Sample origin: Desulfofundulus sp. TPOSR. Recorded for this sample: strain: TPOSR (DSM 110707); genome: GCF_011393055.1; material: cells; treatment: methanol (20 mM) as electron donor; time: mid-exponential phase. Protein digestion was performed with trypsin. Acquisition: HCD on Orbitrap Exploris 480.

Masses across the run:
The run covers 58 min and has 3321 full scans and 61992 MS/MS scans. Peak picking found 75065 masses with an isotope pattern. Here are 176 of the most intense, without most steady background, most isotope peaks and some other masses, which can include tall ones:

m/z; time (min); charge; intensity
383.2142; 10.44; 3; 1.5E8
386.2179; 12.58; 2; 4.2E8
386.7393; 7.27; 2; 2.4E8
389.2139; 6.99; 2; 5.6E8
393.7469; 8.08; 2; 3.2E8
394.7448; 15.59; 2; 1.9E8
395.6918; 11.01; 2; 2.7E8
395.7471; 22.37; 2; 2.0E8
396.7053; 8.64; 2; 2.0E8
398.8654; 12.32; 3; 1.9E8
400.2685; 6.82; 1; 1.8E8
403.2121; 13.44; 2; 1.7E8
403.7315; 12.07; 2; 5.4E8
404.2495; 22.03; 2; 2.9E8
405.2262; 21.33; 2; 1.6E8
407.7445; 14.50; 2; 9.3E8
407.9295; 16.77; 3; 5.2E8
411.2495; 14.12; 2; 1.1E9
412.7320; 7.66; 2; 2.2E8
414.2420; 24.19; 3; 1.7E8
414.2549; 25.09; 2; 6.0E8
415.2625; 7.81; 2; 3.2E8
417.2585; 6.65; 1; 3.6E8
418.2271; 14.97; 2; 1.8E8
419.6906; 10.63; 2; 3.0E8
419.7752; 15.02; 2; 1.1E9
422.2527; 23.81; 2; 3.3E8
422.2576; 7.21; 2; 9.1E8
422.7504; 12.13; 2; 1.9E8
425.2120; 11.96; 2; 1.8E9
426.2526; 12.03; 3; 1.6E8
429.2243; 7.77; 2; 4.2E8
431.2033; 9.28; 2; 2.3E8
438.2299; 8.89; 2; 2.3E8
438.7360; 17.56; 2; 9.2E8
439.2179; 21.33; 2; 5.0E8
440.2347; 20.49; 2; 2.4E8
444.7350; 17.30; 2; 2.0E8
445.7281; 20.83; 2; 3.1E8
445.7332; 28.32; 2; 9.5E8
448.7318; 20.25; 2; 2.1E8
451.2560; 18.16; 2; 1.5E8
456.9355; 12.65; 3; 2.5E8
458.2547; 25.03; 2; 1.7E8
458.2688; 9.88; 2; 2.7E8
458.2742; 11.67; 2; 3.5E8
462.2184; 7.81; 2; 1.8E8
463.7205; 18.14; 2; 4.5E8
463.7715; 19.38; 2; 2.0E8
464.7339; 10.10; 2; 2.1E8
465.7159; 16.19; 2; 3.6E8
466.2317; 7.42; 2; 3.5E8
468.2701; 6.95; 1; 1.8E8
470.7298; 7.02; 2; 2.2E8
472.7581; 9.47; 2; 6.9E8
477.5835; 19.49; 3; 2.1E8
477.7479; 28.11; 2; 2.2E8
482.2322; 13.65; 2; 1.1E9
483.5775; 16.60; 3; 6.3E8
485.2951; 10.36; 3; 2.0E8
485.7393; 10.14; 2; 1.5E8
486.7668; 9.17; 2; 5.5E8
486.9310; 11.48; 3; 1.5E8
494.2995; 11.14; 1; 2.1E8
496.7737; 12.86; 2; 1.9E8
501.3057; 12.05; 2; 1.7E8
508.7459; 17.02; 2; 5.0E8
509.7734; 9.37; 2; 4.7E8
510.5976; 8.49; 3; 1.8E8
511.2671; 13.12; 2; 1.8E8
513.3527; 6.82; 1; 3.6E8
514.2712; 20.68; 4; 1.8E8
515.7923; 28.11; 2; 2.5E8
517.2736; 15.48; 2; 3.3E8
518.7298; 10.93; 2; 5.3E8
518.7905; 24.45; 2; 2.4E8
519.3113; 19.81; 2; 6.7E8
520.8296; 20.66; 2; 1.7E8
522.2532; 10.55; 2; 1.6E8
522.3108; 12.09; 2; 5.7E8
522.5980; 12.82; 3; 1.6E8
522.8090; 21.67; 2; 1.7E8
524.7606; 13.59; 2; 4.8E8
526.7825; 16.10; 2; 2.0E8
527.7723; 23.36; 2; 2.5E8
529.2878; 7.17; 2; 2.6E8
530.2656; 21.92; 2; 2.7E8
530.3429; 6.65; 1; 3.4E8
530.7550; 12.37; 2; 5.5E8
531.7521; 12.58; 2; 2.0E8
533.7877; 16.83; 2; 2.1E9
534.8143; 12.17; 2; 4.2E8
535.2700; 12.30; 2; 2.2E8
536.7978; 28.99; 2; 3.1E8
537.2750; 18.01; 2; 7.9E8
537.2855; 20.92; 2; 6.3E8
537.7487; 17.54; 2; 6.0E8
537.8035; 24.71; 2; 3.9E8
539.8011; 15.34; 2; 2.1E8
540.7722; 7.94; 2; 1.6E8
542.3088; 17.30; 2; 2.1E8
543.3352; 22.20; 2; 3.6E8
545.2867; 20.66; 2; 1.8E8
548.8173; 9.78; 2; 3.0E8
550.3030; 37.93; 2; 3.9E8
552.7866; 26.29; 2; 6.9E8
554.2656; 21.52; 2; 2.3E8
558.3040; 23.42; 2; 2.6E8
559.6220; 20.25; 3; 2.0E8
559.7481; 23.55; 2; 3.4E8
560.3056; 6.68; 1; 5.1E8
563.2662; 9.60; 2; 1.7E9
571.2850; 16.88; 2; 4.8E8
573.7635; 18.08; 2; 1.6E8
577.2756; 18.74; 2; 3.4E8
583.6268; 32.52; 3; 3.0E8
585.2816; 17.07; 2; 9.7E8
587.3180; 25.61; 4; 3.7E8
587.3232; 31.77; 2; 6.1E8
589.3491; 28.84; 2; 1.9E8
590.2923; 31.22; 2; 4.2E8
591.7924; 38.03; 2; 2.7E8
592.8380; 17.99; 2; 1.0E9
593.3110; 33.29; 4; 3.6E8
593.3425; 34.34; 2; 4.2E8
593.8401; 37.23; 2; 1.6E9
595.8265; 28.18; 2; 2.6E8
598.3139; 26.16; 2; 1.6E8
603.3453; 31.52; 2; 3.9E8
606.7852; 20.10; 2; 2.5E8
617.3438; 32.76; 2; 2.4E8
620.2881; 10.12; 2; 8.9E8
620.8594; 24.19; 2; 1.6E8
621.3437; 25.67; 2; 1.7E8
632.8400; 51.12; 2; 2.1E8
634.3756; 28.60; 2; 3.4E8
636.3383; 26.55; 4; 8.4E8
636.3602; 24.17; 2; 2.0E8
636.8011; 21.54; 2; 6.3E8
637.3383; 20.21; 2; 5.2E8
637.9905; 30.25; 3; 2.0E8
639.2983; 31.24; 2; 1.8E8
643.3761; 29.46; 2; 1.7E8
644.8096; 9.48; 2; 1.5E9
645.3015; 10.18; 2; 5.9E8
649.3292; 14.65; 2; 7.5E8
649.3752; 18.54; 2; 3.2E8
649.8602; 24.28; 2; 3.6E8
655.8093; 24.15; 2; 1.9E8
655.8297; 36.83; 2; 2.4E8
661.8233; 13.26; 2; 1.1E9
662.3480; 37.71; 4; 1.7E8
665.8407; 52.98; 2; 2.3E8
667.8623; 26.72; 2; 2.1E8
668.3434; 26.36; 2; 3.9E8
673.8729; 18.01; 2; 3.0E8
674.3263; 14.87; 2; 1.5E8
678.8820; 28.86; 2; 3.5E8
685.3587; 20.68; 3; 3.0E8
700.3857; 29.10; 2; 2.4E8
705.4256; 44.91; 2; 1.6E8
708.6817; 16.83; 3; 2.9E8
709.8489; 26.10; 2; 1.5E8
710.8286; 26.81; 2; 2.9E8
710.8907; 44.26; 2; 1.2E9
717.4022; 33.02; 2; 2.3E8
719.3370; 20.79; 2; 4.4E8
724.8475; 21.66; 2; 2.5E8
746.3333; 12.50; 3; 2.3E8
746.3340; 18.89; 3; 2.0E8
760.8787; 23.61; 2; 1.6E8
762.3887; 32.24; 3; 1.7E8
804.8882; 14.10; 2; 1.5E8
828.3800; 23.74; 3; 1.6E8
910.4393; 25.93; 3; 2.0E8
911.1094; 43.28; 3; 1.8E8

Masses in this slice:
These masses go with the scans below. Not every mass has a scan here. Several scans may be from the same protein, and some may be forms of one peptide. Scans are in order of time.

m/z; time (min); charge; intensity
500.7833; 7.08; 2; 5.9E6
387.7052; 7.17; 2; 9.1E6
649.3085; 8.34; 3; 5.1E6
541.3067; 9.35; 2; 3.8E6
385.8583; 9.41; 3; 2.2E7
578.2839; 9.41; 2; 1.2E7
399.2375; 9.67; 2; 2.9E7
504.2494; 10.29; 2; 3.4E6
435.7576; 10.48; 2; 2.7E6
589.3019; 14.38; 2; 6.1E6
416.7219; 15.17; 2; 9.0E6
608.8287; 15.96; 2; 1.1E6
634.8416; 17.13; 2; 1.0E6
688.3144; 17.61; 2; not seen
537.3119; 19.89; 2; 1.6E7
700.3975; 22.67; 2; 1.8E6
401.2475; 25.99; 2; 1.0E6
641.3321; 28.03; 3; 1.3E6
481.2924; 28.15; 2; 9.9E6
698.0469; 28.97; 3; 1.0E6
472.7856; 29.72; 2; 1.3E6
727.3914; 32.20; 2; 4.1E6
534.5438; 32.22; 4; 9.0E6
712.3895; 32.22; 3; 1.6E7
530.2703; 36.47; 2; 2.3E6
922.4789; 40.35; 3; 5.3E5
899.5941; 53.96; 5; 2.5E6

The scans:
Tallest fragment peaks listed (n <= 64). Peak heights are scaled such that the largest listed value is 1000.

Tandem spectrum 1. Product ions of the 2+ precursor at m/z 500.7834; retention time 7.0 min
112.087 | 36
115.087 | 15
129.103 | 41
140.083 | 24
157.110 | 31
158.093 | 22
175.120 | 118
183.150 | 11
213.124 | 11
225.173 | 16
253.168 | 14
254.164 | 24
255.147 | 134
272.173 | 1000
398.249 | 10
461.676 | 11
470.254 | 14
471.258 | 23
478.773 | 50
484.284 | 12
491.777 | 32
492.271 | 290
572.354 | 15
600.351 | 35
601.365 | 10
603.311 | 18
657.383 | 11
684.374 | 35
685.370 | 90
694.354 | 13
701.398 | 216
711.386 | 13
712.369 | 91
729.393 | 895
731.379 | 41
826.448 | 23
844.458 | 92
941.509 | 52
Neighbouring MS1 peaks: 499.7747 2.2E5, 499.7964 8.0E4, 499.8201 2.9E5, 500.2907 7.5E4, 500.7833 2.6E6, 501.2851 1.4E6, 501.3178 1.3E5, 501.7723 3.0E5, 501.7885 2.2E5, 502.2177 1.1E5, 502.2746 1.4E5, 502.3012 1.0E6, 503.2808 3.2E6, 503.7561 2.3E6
Ranking:
- RIQTTEPR (prob. 99%)
Peak labels: {"imm(R-NH3)": 112.087, "y1-H2O": 157.110, "y1-NH3": 158.093, "y1": 175.120, "b2-NH3": 253.168, "y2-H2O": 254.164, "y2-NH3": 255.147, "y2": 272.173, "b3": 398.249, "precursor-H2O^2": 491.777, "precursor-NH3^2": 492.271, "a5": 572.354, "b5": 600.351, "y5": 603.311, "a6": 701.398, "b6-H2O": 711.386, "b6-NH3": 712.369, "b6": 729.393, "y6": 731.379, "b7": 826.448, "y7": 844.458}

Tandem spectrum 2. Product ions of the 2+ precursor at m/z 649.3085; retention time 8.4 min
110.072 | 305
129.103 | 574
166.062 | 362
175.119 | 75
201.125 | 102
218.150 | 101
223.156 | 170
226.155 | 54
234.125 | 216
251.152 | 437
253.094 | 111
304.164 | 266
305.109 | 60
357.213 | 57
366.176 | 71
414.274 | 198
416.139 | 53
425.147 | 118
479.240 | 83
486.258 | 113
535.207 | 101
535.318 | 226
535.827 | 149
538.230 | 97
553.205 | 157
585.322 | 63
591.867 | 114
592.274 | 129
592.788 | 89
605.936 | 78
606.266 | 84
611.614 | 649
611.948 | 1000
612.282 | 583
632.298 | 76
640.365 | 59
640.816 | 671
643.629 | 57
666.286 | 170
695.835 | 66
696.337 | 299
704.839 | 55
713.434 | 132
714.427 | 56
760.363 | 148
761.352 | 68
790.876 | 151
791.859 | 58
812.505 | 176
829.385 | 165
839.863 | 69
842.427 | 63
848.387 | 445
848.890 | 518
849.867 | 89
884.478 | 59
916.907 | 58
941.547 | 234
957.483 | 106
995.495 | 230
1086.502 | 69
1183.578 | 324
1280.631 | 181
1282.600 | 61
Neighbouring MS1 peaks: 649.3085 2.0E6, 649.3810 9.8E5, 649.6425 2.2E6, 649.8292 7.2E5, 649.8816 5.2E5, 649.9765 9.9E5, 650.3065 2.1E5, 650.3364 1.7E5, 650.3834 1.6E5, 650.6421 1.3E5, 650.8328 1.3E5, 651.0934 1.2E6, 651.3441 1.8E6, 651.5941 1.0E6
Ranking: not identified

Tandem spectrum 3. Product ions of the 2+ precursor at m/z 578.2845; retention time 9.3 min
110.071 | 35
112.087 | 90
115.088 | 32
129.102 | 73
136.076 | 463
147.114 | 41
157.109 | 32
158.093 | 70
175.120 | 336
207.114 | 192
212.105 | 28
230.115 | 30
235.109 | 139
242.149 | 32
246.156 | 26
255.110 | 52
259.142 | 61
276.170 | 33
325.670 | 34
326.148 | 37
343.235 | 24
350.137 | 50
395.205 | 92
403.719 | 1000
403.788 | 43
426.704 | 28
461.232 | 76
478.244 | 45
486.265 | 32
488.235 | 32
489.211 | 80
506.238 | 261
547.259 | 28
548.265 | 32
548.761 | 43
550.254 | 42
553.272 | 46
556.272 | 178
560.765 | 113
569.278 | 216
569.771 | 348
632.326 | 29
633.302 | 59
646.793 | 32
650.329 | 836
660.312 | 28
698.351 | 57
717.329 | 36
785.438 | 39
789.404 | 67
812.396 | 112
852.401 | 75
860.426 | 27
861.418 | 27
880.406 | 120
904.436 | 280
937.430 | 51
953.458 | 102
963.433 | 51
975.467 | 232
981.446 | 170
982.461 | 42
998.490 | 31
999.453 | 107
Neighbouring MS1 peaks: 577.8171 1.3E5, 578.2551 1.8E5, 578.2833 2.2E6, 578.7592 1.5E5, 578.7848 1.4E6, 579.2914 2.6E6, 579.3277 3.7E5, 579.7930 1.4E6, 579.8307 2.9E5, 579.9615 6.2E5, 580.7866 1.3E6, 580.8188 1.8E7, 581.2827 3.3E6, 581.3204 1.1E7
Ranking:
- YADRPGGYTR (prob. 99%)
Peak labels: {"imm(R-NH3)": 112.087, "imm(Y)": 136.076, "y1-H2O": 157.109, "y1-NH3": 158.093, "y1": 175.120, "a2": 207.114, "internal PGG": 212.105, "b2": 235.109, "y2-NH3": 259.142, "y2": 276.170, "y6^2": 325.670, "b3": 350.137, "y7-NH3^2": 395.205, "y7^2": 403.719, "y8^2": 461.232, "y4-H2O": 478.244, "b4-NH3": 489.211, "b4": 506.238, "y5": 553.272, "precursor-H2O^2": 569.278, "precursor-NH3^2": 569.771, "y6-NH3": 633.302, "y6": 650.329, "b6": 660.312, "b7": 717.329, "y7-NH3": 789.404, "a8": 852.401, "b8": 880.406, "y8-NH3": 904.436, "a9": 953.458, "b9-H2O": 963.433, "y9-NH3": 975.467, "b9": 981.446}

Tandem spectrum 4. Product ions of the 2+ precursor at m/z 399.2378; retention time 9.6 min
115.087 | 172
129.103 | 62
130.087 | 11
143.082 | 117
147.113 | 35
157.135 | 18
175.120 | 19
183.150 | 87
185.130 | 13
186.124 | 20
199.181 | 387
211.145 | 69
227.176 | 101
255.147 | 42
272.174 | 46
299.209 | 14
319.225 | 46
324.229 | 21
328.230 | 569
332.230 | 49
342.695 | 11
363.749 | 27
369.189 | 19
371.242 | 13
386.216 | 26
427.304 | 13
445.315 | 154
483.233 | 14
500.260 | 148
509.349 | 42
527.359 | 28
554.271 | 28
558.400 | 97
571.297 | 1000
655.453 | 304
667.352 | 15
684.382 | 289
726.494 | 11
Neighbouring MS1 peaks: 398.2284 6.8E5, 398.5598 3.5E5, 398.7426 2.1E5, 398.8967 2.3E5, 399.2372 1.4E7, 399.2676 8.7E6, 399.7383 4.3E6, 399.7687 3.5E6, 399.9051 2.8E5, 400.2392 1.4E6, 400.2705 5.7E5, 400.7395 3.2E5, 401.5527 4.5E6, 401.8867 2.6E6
Ranking:
- LLANNPR (prob. 99%)
Peak labels: {"internal LA-CO": 157.135, "y1": 175.120, "internal LA": 185.130, "a2": 199.181, "b2": 227.176, "y2-NH3": 255.147, "y2": 272.174, "y6^2": 342.695, "y3-NH3": 369.189, "y3": 386.216, "y4-NH3": 483.233, "y4": 500.260, "y5-NH3": 554.271, "y5": 571.297, "y6-NH3": 667.352, "y6": 684.382}

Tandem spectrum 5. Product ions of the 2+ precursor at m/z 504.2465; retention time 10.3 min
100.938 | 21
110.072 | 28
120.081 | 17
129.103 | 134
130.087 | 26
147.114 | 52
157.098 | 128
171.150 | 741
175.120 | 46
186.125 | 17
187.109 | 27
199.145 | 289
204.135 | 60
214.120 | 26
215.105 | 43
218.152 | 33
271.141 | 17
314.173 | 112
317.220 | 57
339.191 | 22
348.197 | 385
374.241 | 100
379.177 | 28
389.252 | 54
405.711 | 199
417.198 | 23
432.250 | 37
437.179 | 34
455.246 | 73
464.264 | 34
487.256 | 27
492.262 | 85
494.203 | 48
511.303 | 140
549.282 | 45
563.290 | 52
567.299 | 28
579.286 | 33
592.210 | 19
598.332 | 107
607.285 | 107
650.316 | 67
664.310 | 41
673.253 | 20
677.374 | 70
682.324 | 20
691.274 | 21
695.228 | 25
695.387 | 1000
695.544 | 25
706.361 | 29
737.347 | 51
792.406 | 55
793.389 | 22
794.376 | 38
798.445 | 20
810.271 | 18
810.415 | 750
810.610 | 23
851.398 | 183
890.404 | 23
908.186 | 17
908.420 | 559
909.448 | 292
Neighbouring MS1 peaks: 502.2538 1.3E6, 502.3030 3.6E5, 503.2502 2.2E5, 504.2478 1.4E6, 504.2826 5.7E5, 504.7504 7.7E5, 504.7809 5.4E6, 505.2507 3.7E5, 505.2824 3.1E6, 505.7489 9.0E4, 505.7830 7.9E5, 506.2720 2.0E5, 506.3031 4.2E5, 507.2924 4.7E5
Ranking:
- VGGGSSMDVAK (prob. 99%)
Peak labels: {"a2": 129.103, "y1-NH3": 130.087, "y1": 147.114, "b2": 157.098, "a3": 186.125, "b3": 214.120, "y2": 218.152, "b4": 271.141, "y3": 317.220, "y9-H2O^2": 417.198, "y4": 432.250, "y5": 563.290, "y6": 650.316, "b8": 691.274, "y7": 737.347, "y8": 794.376, "y9": 851.398, "y10-H2O": 890.404, "y10": 908.420}

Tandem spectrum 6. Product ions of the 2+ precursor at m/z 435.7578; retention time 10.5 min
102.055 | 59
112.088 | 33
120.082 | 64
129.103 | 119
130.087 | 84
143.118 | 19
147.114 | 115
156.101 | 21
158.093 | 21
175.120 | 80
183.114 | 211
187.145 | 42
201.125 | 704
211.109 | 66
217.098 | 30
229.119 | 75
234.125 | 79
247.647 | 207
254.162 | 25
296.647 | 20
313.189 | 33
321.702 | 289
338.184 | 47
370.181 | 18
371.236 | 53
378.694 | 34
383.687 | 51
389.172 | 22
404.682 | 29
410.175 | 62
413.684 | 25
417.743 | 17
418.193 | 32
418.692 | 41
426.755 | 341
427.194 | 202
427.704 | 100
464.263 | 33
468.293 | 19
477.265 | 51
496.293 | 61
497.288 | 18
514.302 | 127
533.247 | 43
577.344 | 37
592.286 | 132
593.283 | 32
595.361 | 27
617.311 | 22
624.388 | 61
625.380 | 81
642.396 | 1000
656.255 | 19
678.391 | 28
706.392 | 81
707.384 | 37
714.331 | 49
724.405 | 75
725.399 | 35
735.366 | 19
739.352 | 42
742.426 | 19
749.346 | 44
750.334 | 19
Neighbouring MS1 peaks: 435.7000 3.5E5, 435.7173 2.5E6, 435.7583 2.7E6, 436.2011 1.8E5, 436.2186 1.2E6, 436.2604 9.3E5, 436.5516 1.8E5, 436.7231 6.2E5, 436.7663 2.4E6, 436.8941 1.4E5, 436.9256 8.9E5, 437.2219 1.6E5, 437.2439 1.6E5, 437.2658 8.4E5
Ranking:
- EVPRLEK (prob. 90%)
Peak labels: {"a1": 102.055, "imm(R-NH3)": 112.088, "y1-H2O": 129.103, "y1-NH3": 130.087, "y1": 147.114, "a2": 201.125, "b2-H2O": 211.109, "b2": 229.119, "internal PR": 254.162, "y5-NH3^2": 313.189, "y5^2": 321.702, "y6^2": 371.236, "precursor-H2O^2": 426.755, "b4-H2O": 464.263, "internal PRLE": 496.293, "b5-H2O": 577.344, "b5": 595.361, "y5-H2O": 624.388, "y5": 642.396, "b6-H2O": 706.392, "b6": 724.405}

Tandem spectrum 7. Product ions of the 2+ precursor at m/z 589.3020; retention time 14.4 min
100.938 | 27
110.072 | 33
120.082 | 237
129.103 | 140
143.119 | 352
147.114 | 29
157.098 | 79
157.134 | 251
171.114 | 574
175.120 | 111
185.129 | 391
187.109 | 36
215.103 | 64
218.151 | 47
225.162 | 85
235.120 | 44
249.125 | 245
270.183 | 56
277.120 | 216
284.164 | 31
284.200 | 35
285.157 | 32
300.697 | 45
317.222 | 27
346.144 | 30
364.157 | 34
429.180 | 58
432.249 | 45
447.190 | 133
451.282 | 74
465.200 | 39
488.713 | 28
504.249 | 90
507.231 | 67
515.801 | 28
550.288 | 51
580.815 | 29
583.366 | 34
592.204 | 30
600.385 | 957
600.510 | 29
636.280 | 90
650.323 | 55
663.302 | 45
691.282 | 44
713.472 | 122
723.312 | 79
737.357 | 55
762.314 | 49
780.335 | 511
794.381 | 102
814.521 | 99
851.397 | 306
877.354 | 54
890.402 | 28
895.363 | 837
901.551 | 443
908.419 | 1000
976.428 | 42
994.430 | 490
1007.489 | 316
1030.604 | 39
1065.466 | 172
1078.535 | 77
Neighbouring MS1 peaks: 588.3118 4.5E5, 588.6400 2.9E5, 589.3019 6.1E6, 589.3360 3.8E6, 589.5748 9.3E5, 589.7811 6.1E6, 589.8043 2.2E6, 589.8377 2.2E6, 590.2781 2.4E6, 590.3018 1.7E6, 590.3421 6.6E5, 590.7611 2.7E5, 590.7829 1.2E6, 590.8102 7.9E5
Compared with scan 5, the neutral mass is about 170.11 Da heavier. Recurring here: that scan's y2, y3, y4, y6, y7, y8, y9 and y10.
Ranking:
- VAVGGGSSMDVAK (prob. 99%)
Peak labels: {"y1-H2O": 129.103, "a2": 143.119, "y1": 147.114, "b2": 171.114, "y2": 218.151, "b3": 270.183, "internal AVGG": 285.157, "y3": 317.222, "internal MDV": 346.144, "y4": 432.249, "y11^2": 504.249, "y6": 650.323, "y7": 737.357, "y8": 794.381, "y9": 851.397, "y10-H2O": 890.402, "y10": 908.419, "y11": 1007.489, "y12": 1078.535}

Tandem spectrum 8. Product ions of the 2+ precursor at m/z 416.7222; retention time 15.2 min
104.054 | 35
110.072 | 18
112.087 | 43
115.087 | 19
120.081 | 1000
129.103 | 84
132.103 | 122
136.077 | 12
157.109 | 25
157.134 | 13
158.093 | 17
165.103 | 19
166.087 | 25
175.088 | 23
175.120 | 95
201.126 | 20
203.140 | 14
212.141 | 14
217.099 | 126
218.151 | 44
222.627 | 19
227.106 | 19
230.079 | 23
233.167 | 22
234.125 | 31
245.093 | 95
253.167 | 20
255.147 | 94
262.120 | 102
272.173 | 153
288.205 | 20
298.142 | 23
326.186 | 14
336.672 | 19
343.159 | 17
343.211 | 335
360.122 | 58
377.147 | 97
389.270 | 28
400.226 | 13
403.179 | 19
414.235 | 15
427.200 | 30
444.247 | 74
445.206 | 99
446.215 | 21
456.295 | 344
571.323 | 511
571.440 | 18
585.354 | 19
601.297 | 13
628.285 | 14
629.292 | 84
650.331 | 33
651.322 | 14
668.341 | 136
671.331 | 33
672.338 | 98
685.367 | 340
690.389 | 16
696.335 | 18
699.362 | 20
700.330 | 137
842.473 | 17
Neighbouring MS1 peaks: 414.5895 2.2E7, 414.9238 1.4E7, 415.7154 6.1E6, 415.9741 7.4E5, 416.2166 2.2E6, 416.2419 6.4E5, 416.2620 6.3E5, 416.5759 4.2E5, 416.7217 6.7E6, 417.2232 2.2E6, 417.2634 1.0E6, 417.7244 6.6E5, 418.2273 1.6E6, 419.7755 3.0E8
Ranking:
- FNDLAPR (prob. 99%)
Peak labels: {"imm(R-NH3)": 112.087, "imm(F)": 120.081, "y1-H2O": 157.109, "y1-NH3": 158.093, "y1": 175.120, "internal ND": 230.079, "a2": 234.125, "b2-NH3": 245.093, "y2-NH3": 255.147, "b2": 262.120, "y2": 272.173, "y3-NH3": 326.186, "y3": 343.211, "b3-NH3": 360.122, "b3": 377.147, "y4": 456.295, "y5": 571.323, "y6-NH3": 668.341, "y6": 685.367}

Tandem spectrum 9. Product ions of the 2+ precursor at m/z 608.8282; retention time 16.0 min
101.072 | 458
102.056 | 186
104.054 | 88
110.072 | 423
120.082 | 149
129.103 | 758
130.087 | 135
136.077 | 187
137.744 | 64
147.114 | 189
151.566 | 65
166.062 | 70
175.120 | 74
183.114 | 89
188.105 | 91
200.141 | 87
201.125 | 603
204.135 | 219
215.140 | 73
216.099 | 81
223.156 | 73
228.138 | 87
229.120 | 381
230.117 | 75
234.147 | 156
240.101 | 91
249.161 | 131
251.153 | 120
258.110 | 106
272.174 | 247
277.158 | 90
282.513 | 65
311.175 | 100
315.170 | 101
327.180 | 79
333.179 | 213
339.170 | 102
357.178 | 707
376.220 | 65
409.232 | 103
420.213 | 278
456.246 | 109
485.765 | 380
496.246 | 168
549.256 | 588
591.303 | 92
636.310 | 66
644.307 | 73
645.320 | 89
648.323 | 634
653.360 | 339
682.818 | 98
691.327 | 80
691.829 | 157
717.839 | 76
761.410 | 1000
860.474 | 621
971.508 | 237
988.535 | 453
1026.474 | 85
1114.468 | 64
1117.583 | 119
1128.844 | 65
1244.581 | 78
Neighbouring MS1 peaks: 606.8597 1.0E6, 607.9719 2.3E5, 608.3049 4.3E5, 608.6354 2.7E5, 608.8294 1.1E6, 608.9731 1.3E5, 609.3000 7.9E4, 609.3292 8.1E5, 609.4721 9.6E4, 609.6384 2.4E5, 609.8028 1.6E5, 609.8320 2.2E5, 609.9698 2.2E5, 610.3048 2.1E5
Ranking:
- VEQVLVEGESK (prob. 99%)
Peak labels: {"imm(Q)": 101.072, "imm(E)": 102.056, "y1-H2O": 129.103, "y1-NH3": 130.087, "y1": 147.114, "internal QV-CO": 200.141, "a2": 201.125, "internal QV": 228.138, "b2": 229.120, "internal EQ-CO": 230.117, "y2": 234.147, "internal EQ-H2O": 240.101, "internal EQ": 258.110, "b3-H2O": 339.170, "b3": 357.178, "y4": 420.213, "b4": 456.246, "y9-H2O^2": 485.765, "y5": 549.256, "y6": 648.323, "y7": 761.410, "y8": 860.474, "y9-NH3": 971.508, "y9": 988.535, "y10": 1117.583}

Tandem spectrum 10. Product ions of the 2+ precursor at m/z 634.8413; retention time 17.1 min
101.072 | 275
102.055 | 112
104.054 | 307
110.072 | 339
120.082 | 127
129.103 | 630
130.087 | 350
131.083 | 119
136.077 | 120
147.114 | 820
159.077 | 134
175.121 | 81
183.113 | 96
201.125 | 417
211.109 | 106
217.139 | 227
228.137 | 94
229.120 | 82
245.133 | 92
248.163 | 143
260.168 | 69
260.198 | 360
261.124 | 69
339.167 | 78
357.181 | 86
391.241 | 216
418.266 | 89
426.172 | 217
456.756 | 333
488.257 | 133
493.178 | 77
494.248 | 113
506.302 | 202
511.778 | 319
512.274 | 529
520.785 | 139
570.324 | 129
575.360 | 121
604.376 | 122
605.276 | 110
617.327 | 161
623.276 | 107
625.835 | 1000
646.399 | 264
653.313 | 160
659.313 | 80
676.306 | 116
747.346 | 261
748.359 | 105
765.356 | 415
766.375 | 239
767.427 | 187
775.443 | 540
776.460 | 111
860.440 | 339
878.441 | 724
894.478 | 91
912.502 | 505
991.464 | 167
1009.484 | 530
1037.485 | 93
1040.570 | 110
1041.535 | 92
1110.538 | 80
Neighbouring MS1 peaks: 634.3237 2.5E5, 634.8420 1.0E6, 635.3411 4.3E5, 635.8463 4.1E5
Ranking:
- EVQHEAALMIK (prob. 99%)
Peak labels: {"imm(Q)": 101.072, "a1": 102.055, "imm(M)": 104.054, "imm(H)": 110.072, "y1-H2O": 129.103, "y1-NH3": 130.087, "y1": 147.114, "a2": 201.125, "b2-H2O": 211.109, "internal LM-CO": 217.139, "internal VQ": 228.137, "b2": 229.120, "internal LM": 245.133, "y2": 260.198, "b3-H2O": 339.167, "b3": 357.181, "y3": 391.241, "y8^2": 456.756, "y9-H2O^2": 511.778, "y9-NH3^2": 512.274, "y9^2": 520.785, "y10^2": 570.324, "y5": 575.360, "b5-H2O": 605.276, "b5": 623.276, "precursor-H2O^2": 625.835, "y6": 646.399, "b6-H2O": 676.306, "b7-H2O": 747.346, "b7": 765.356, "y7": 775.443, "b8-H2O": 860.440, "b8": 878.441, "y8": 912.502, "b9-H2O": 991.464, "b9": 1009.484, "y9": 1040.570}

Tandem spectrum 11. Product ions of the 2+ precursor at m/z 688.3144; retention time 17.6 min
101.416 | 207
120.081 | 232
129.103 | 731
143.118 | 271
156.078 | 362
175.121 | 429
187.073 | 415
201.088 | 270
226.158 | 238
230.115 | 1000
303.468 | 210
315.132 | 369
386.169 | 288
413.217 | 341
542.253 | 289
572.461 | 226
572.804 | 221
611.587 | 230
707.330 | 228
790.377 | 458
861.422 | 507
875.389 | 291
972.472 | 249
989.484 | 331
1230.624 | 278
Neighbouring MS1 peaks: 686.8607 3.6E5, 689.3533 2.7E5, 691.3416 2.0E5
Ranking:
- EAGEQATFETGVH (prob. 99%)
Peak labels: {"imm(F)": 120.081, "y1": 156.078, "internal GE": 187.073, "b2": 201.088, "a3": 230.115, "internal GEQ": 315.132, "internal AGEQ": 386.169, "y4": 413.217, "y5": 542.253, "y7": 790.377, "y8": 861.422, "y9": 989.484}

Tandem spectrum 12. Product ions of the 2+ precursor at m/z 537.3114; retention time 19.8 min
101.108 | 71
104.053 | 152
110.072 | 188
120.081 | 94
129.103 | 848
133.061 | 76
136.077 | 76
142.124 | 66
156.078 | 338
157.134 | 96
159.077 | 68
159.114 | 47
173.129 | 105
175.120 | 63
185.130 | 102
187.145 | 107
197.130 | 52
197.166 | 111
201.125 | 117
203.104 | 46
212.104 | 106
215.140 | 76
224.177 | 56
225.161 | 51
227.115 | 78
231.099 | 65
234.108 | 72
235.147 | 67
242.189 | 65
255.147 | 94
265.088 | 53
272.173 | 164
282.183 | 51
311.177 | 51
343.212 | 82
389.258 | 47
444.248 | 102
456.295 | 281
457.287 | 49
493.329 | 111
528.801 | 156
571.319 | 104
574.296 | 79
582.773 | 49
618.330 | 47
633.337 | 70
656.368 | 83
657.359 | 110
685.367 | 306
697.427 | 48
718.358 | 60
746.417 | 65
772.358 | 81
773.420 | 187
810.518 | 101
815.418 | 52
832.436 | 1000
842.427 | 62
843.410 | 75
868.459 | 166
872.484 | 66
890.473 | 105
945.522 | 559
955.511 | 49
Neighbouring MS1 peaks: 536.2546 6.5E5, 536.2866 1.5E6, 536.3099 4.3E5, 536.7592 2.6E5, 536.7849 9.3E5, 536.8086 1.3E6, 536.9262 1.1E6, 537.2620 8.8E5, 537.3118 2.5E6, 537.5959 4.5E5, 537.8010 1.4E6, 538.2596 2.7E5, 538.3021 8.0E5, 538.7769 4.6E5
Relative to scan 8, this peptide measures about 241.18 Da heavier. The peaks in common include scan 8's y1, y2, y3, y4, y5 and y6. Moved by the same mass: scan 8's b3 to 618.330 (b5 here).
Ranking:
- KLFNDLAPR (prob. 99%)
Peak labels: {"a1": 101.108, "imm(F)": 120.081, "internal LA-CO": 157.134, "y1": 175.120, "internal LA": 185.130, "b2-H2O": 224.177, "b2-NH3": 225.161, "b2": 242.189, "y2-NH3": 255.147, "y2": 272.173, "internal LAP": 282.183, "y3": 343.212, "b3": 389.258, "y4": 456.295, "precursor-NH3^2": 528.801, "y5": 571.319, "b5": 618.330, "y6": 685.367, "y7-NH3": 815.418, "y7": 832.436, "y8": 945.522}

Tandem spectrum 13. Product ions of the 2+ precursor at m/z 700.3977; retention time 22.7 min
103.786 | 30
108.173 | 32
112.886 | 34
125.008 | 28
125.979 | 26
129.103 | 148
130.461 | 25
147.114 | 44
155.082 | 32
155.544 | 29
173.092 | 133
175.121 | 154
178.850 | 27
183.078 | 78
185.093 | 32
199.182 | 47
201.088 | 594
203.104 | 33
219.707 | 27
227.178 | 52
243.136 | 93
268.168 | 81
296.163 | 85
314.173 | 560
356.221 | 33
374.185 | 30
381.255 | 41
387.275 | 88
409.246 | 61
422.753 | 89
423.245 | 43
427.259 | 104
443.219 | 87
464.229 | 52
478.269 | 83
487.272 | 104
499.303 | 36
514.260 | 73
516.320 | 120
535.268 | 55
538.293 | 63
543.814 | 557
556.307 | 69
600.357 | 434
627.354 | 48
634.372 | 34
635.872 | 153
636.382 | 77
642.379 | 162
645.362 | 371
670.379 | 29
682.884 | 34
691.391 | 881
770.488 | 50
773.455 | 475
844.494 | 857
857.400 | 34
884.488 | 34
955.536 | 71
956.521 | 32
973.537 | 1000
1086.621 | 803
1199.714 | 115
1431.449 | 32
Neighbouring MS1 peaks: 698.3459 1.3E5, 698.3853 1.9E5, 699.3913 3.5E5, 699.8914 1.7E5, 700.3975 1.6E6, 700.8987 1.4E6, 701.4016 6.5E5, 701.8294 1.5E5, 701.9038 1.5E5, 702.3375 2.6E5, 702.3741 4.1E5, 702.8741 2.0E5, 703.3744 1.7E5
Ranking:
- EAILEAKEEVLR (prob. 99%)
Peak labels: {"a2": 173.092, "y1": 175.121, "b2-H2O": 183.078, "internal IL-CO": 199.182, "b2": 201.088, "internal IL": 227.178, "internal LE": 243.136, "b3-H2O": 296.163, "b3": 314.173, "internal ILE": 356.221, "y3": 387.275, "b4-H2O": 409.246, "y7^2": 422.753, "b4": 427.259, "y8-H2O^2": 478.269, "y8^2": 487.272, "y4": 516.320, "b5-H2O": 538.293, "y9^2": 543.814, "b5": 556.307, "y10^2": 600.357, "y5-H2O": 627.354, "y11^2": 635.872, "y5": 645.362, "precursor-H2O^2": 691.391, "y6": 773.455, "y7": 844.494, "b8": 884.488, "y8-H2O": 955.536, "y8-NH3": 956.521, "y8": 973.537, "y9": 1086.621, "y10": 1199.714}

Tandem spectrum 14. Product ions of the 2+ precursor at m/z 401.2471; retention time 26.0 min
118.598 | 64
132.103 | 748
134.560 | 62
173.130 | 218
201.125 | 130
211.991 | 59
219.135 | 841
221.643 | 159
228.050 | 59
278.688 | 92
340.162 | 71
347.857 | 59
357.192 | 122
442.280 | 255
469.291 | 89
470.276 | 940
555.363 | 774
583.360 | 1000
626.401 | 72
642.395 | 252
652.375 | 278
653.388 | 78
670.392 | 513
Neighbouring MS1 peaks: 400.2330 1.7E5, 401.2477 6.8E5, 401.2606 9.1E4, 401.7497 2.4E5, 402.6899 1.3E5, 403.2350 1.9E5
Ranking:
- AREIISL (prob. 90%)
Peak labels: {"y1": 132.103, "y2-H2O": 201.125, "y2": 219.135, "b3-NH3": 340.162, "b3": 357.192, "a4": 442.280, "b4": 470.276, "a5": 555.363, "b5": 583.360, "a6": 642.395, "b6": 670.392}

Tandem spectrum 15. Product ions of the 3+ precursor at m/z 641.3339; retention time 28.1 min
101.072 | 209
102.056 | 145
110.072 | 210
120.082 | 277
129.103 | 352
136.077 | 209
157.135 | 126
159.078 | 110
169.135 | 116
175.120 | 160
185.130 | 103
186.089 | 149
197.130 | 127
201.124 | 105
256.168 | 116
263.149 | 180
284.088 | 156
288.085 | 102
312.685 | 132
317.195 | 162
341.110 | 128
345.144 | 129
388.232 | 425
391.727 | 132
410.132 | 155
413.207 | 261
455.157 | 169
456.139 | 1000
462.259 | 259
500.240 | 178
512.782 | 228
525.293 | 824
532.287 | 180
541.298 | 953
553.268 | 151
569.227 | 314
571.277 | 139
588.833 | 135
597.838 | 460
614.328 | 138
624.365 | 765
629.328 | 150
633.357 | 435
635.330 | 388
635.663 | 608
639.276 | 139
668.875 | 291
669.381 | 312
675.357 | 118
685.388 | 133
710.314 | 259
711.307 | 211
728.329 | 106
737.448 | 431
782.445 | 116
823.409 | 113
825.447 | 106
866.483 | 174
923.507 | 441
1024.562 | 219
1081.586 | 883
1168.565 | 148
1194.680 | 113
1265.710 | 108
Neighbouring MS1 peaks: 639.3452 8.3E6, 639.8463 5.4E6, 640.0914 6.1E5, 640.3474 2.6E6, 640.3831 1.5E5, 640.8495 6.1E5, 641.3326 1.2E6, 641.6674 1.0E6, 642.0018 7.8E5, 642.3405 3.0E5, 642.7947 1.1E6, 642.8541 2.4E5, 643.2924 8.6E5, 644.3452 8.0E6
Ranking:
- QGDGDLAAIGTGEIVHAAAR (prob. 99%)
Peak labels: {"a1": 101.072, "imm(E)": 102.056, "imm(H)": 110.072, "internal LA-CO": 157.135, "internal GT": 159.078, "y1": 175.120, "internal LA": 185.130, "b2": 186.089, "internal LAA": 256.168, "y5^2": 263.149, "b3-NH3": 284.088, "internal DGD": 288.085, "y6^2": 312.685, "y3": 317.195, "b4-NH3": 341.110, "internal GTGE": 345.144, "y4": 388.232, "b5-H2O": 455.157, "b5-NH3": 456.139, "y9^2": 462.259, "y10^2": 512.782, "y5": 525.293, "y11-H2O^2": 532.287, "y11^2": 541.298, "b6-NH3": 569.227, "y12-H2O^2": 588.833, "y12^2": 597.838, "y6": 624.365, "y13^2": 633.357, "precursor-H2O^3": 635.330, "precursor-NH3^3": 635.663, "b7-H2O": 639.276, "y14^2": 668.875, "y14^2+i": 669.381, "b8-H2O": 710.314, "b8-NH3": 711.307, "b8": 728.329, "y7": 737.448, "b9-H2O": 823.409, "y8": 866.483, "y9": 923.507, "y10": 1024.562, "y11": 1081.586, "y12": 1194.680, "y13": 1265.710}

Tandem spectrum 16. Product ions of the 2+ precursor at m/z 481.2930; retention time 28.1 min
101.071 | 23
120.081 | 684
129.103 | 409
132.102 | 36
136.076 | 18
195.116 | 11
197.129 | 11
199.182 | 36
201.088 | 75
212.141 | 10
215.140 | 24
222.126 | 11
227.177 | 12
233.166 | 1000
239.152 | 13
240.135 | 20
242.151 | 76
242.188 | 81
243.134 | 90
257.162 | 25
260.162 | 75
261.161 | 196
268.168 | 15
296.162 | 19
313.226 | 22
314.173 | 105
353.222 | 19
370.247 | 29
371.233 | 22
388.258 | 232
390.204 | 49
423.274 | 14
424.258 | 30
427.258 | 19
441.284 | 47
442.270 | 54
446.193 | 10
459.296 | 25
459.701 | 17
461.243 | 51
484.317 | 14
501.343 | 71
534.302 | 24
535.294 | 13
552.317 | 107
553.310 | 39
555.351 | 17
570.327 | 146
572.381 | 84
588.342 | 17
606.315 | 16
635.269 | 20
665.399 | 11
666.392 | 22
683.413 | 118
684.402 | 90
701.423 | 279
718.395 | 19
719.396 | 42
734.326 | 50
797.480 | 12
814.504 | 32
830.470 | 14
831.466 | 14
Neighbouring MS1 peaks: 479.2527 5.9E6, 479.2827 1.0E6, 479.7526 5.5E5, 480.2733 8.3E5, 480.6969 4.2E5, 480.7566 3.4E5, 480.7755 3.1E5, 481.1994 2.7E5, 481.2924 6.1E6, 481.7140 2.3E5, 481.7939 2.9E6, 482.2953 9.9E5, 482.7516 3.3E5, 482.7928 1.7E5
Ranking:
- FIEAIKQL (prob. 99%)
Peak labels: {"imm(Q)": 101.071, "imm(F)": 120.081, "y1": 132.102, "internal EA": 201.088, "a2": 233.166, "y2-H2O": 242.151, "internal IK": 242.188, "y2-NH3": 243.134, "internal KQ": 257.162, "y2": 260.162, "b2": 261.161, "internal IEA-H2O": 296.162, "internal AIK": 313.226, "internal IEA": 314.173, "y3-H2O": 370.247, "y3-NH3": 371.233, "y3": 388.258, "b3": 390.204, "internal IEAI": 427.258, "internal AIKQ": 441.284, "internal EAIK": 442.270, "b4": 461.243, "y4-NH3": 484.317, "y4": 501.343, "y5-NH3": 555.351, "y5": 572.381, "y6-H2O": 683.413, "y6": 701.423, "y7-NH3": 797.480, "y7": 814.504}

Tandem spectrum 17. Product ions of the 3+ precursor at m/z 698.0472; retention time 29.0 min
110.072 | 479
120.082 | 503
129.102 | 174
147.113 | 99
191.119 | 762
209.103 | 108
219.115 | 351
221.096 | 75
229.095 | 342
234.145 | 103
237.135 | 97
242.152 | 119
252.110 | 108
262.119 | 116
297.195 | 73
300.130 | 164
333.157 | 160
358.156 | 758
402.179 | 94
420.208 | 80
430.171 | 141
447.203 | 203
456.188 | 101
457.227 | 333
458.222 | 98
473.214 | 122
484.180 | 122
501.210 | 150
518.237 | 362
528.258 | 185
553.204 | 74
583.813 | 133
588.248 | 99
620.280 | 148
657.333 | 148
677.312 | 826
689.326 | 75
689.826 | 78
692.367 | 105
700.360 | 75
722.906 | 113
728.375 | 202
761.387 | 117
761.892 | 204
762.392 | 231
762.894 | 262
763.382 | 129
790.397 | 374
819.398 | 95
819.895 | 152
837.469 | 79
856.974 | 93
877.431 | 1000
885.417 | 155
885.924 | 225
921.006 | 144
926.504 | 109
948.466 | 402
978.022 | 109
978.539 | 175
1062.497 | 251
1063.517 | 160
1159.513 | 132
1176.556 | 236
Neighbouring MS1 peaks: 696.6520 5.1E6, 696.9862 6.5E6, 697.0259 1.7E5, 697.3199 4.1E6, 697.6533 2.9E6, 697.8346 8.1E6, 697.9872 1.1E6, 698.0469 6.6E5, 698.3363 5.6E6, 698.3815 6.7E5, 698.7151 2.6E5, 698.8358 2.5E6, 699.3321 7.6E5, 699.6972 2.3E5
Relative to scan 9, the neutral mass is about 875.48 Da heavier. Shared peaks include scan 9's y1, y2 and y4.
Ranking:
- HNQALVGRVEQVLVEGESK (prob. 55%)
Peak labels: {"imm(H)": 110.072, "y1-H2O": 129.102, "y1": 147.113, "y2": 234.145, "b2": 252.110, "y4": 420.208, "precursor-NH3^3": 692.367, "b13^2": 722.906, "y16^2": 856.974, "y17^2": 921.006, "y18^2": 978.022}

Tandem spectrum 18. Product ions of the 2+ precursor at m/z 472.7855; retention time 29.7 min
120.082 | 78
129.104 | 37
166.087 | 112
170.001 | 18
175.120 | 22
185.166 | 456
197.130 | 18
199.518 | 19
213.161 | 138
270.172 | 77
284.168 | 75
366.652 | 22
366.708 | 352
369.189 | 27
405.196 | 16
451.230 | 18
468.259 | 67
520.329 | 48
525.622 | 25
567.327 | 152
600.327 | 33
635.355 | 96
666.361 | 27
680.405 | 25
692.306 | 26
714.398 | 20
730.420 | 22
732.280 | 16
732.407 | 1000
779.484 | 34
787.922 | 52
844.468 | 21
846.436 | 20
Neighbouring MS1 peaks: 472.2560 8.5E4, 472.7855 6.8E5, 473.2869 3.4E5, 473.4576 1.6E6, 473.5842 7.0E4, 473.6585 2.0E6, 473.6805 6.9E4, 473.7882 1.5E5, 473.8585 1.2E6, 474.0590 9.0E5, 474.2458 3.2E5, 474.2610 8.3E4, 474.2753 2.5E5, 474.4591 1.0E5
Ranking:
- VLPDRVVF (prob. 99%)
Peak labels: {"imm(F)": 120.082, "y1": 166.087, "a2": 185.166, "b2": 213.161, "y6^2": 366.708, "internal PDR": 369.189, "internal PDRV": 468.259, "y4": 520.329, "internal PDRVV": 567.327, "y5": 635.355, "y6-H2O": 714.398, "y6": 732.407, "b7": 779.484}

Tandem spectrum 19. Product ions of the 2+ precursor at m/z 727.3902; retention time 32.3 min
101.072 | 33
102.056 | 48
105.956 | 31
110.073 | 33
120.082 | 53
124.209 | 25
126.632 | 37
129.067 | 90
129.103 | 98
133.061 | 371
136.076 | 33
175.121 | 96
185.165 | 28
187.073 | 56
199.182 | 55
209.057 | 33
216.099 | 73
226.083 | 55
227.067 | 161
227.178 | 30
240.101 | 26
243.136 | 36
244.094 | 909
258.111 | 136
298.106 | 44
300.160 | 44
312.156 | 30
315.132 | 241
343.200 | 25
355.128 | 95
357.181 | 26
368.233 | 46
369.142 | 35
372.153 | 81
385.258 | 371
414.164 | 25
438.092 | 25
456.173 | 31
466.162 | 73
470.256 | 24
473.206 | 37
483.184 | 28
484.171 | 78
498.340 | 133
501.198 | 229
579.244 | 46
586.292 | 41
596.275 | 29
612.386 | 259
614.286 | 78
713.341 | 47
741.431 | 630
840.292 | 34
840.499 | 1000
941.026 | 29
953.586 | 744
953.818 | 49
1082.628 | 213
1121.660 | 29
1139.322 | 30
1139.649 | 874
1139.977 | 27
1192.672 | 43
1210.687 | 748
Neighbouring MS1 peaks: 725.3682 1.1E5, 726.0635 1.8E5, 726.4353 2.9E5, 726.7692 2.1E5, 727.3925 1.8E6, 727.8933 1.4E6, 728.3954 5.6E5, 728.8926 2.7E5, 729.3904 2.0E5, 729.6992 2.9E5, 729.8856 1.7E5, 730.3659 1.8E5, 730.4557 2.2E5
Ranking:
- DQAGEIVENLPIR (prob. 99%)
Peak labels: {"imm(Q)": 101.072, "imm(E)": 102.056, "internal AG": 129.067, "y1": 175.121, "internal GE": 187.073, "a2": 216.099, "b2-H2O": 226.083, "b2-NH3": 227.067, "internal AGE-H2O": 240.101, "internal EI": 243.136, "b2": 244.094, "internal AGE": 258.111, "b3-NH3": 298.106, "internal GEI": 300.160, "b3": 315.132, "b4-NH3": 355.128, "internal ENL": 357.181, "y3-NH3": 368.233, "b4": 372.153, "y3": 385.258, "a5": 473.206, "b5-H2O": 483.184, "b5-NH3": 484.171, "y4": 498.340, "b5": 501.198, "b6-H2O": 596.275, "y5": 612.386, "b6": 614.286, "y6": 741.431, "y7": 840.499, "y8": 953.586, "y9": 1082.628, "y10": 1139.649, "y11-H2O": 1192.672, "y11": 1210.687}

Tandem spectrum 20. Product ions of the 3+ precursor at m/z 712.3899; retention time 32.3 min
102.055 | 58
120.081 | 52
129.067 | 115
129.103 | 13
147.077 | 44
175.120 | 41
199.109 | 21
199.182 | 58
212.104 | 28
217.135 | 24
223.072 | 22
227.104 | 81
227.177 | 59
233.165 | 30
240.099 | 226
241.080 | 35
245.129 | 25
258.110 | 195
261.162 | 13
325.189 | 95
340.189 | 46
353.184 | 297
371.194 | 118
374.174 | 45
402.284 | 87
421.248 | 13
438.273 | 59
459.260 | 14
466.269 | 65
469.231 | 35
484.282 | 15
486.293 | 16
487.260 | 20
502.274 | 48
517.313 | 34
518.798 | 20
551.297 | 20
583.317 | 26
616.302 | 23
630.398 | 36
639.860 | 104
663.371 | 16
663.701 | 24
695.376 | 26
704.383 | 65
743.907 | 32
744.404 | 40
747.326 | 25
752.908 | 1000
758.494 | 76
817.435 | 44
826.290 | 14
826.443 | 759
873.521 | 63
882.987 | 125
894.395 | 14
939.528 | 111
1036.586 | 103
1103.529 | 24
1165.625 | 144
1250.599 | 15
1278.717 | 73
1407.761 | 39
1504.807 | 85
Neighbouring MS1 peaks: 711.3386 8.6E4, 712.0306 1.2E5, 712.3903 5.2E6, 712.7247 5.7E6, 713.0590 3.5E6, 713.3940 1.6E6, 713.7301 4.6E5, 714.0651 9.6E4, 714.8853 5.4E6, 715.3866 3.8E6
Ranking:
- EQLIFPEIEYDKIDKVR (prob. 99%)
Peak labels: {"a1": 102.055, "imm(F)": 120.081, "y1": 175.120, "internal PE-CO": 199.109, "internal LI-CO": 199.182, "internal FP-CO": 217.135, "internal PE": 227.104, "internal LI": 227.177, "internal IF-CO": 233.165, "b2-H2O": 240.099, "b2-NH3": 241.080, "internal FP": 245.129, "b2": 258.110, "internal IF": 261.162, "internal PEI": 340.189, "b3-H2O": 353.184, "b3": 371.194, "internal FPE": 374.174, "y3": 402.284, "b4-H2O": 466.269, "internal PEIE": 469.231, "b4": 484.282, "internal IFPE": 487.260, "y4": 517.313, "y8^2": 518.798, "y9^2": 583.317, "y5": 630.398, "y10^2": 639.860, "y11-H2O^2": 695.376, "y11^2": 704.383, "y12-H2O^2": 743.907, "y12-H2O^2+i": 744.404, "internal PEIEYD": 747.326, "y12^2": 752.908, "y6": 758.494, "y13-H2O^2": 817.435, "y13^2": 826.443, "y7": 873.521, "y14^2": 882.987, "y15^2": 939.528, "y8": 1036.586, "y9": 1165.625, "y10": 1278.717, "y11": 1407.761, "y12": 1504.807}

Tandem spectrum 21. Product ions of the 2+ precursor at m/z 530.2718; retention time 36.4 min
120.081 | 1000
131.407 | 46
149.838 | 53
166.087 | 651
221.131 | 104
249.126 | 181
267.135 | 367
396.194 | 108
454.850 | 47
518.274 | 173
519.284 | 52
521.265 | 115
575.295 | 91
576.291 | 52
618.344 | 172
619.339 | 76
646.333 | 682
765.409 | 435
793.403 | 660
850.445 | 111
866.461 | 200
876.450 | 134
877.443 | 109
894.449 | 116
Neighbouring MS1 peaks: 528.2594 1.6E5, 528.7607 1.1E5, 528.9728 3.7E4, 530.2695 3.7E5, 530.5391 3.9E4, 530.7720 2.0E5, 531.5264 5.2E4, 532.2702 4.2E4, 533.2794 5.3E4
Ranking:
- VRFDGAFTF (prob. 99%)
Peak labels: {"imm(F)": 120.081, "y1": 166.087, "y2-H2O": 249.126, "y2": 267.135, "y3-H2O": 396.194, "b4": 518.274, "precursor-H2O^2": 521.265, "b5": 575.295, "b6": 646.333, "a7": 765.409, "b7": 793.403, "a8": 866.461, "b8": 894.449}

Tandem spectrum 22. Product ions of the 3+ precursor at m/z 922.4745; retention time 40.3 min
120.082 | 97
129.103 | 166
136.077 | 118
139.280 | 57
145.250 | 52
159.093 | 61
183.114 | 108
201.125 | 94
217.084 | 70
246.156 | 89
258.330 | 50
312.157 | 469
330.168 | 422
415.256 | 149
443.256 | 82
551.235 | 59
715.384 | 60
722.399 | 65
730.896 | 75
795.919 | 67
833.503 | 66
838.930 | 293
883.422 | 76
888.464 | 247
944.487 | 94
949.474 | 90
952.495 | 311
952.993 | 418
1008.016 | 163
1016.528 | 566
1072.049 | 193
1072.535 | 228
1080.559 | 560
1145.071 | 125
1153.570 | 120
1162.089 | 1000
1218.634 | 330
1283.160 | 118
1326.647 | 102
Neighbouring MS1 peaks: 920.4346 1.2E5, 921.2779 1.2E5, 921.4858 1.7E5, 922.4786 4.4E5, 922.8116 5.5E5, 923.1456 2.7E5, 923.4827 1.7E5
Ranking:
- LSEIYQQQVSELERISGLTSEEAR (prob. 99%)
Peak labels: {"imm(Y)": 136.077, "b2-H2O": 183.114, "b2": 201.125, "internal SE": 217.084, "y2": 246.156, "b3-H2O": 312.157, "b3": 330.168, "a4": 415.256, "b4": 443.256, "y13^2": 730.896, "y15^2": 838.930, "y16^2": 888.464, "y9": 949.474, "b16^2": 952.495, "b16^2+i": 952.993, "y18-NH3^2": 1008.016, "y18^2": 1016.528, "y19-NH3^2": 1072.049, "b9-NH3": 1072.535, "y19^2": 1080.559, "y20-NH3^2": 1153.570, "y20^2": 1162.089, "y11": 1218.634, "y22^2": 1283.160, "y23^2": 1326.647}

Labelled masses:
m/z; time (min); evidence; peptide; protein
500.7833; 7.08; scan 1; RIQTTEPR; rplQ
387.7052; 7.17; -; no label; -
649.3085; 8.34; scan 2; no label; -
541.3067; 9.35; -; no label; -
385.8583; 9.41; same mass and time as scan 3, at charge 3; YADRPGGYTR; rplQ
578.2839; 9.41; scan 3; YADRPGGYTR; rplQ
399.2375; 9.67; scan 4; LLANNPR; Alcohol dehydrogenase, class IV (A0A1M6G6R9)
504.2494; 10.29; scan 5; VGGGSSMDVAK; Alcohol dehydrogenase, class IV (A0A1M6G6R9)
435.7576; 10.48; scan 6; EVPRLEK; rplE
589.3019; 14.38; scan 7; VAVGGGSSMDVAK; Alcohol dehydrogenase, class IV (A0A1M6G6R9)
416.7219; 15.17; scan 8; FNDLAPR; rplQ
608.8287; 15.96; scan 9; VEQVLVEGESK; miaB
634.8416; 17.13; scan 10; EVQHEAALMIK; rny
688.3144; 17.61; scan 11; EAGEQATFETGVH; rny
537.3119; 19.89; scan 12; KLFNDLAPR; rplQ
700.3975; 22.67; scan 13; EAILEAKEEVLR; rny
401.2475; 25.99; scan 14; AREIISL; rny
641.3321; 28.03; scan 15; QGDGDLAAIGTGEIVHAAAR; 2-oxoglutarate ferredoxin oxidoreductase subunit beta (A0A1M6I7J2)
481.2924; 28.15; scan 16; FIEAIKQL; Alcohol dehydrogenase, class IV (A0A1M6G6R9)
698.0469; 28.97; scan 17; HNQALVGRVEQVLVEGESK (uncertain); miaB, if the peptide is right
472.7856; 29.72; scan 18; VLPDRVVF; 2-oxoglutarate ferredoxin oxidoreductase subunit beta (A0A1M6I7J2)
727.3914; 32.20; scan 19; DQAGEIVENLPIR; miaB
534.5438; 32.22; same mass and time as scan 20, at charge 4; EQLIFPEIEYDKIDKVR; rplE
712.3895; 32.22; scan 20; EQLIFPEIEYDKIDKVR; rplE
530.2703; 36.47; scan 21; VRFDGAFTF; miaB
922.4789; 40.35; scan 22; LSEIYQQQVSELERISGLTSEEAR; rny
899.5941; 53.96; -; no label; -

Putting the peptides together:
- Scans 1, 3, 8 and 12: 4 peptides of Large ribosomal subunit protein bL17 (rplQ, A0A1M6GAK4, Desulfofundulus thermosubterraneus). These scans cover residues 29-36 and 74-92 of its 112 residues.
- Scans 4, 5, 7 and 16: 4 peptides of Alcohol dehydrogenase, class IV (SAMN02745219_01651, A0A1M6G6R9, Desulfofundulus thermosubterraneus). These scans cover residues 93-105, 323-330 and 363-369 of its 384 residues.
- Scans 6 and 20: 2 peptides of Large ribosomal subunit protein uL5 (rplE, A0A1M6G908, Desulfofundulus thermosubterraneus). These scans cover residues 27-33 and 134-150 of its 180 residues.
- Scans 9, 19 and 21: 3 peptides of tRNA-2-methylthio-N(6)-dimethylallyladenosine synthase (miaB, A0A1M6BN26, Desulfofundulus thermosubterraneus). These scans cover residues 135-147, 331-339 and 387-397 of its 446 residues. Scan 17 may belong here too.
- Scans 10, 11, 13, 14 and 22: 5 peptides of Ribonuclease Y (rny, A0A1M6B8V6, Desulfofundulus thermosubterraneus). These scans cover residues 56-67, 125-148, 158-168, 182-188 and 293-305 of its 512 residues.
- Scans 15 and 18: 2 peptides of 2-oxoglutarate ferredoxin oxidoreductase subunit beta (SAMN02745219_02231, A0A1M6I7J2, Desulfofundulus thermosubterraneus). These scans cover residues 82-89 and 92-111 of its 248 residues.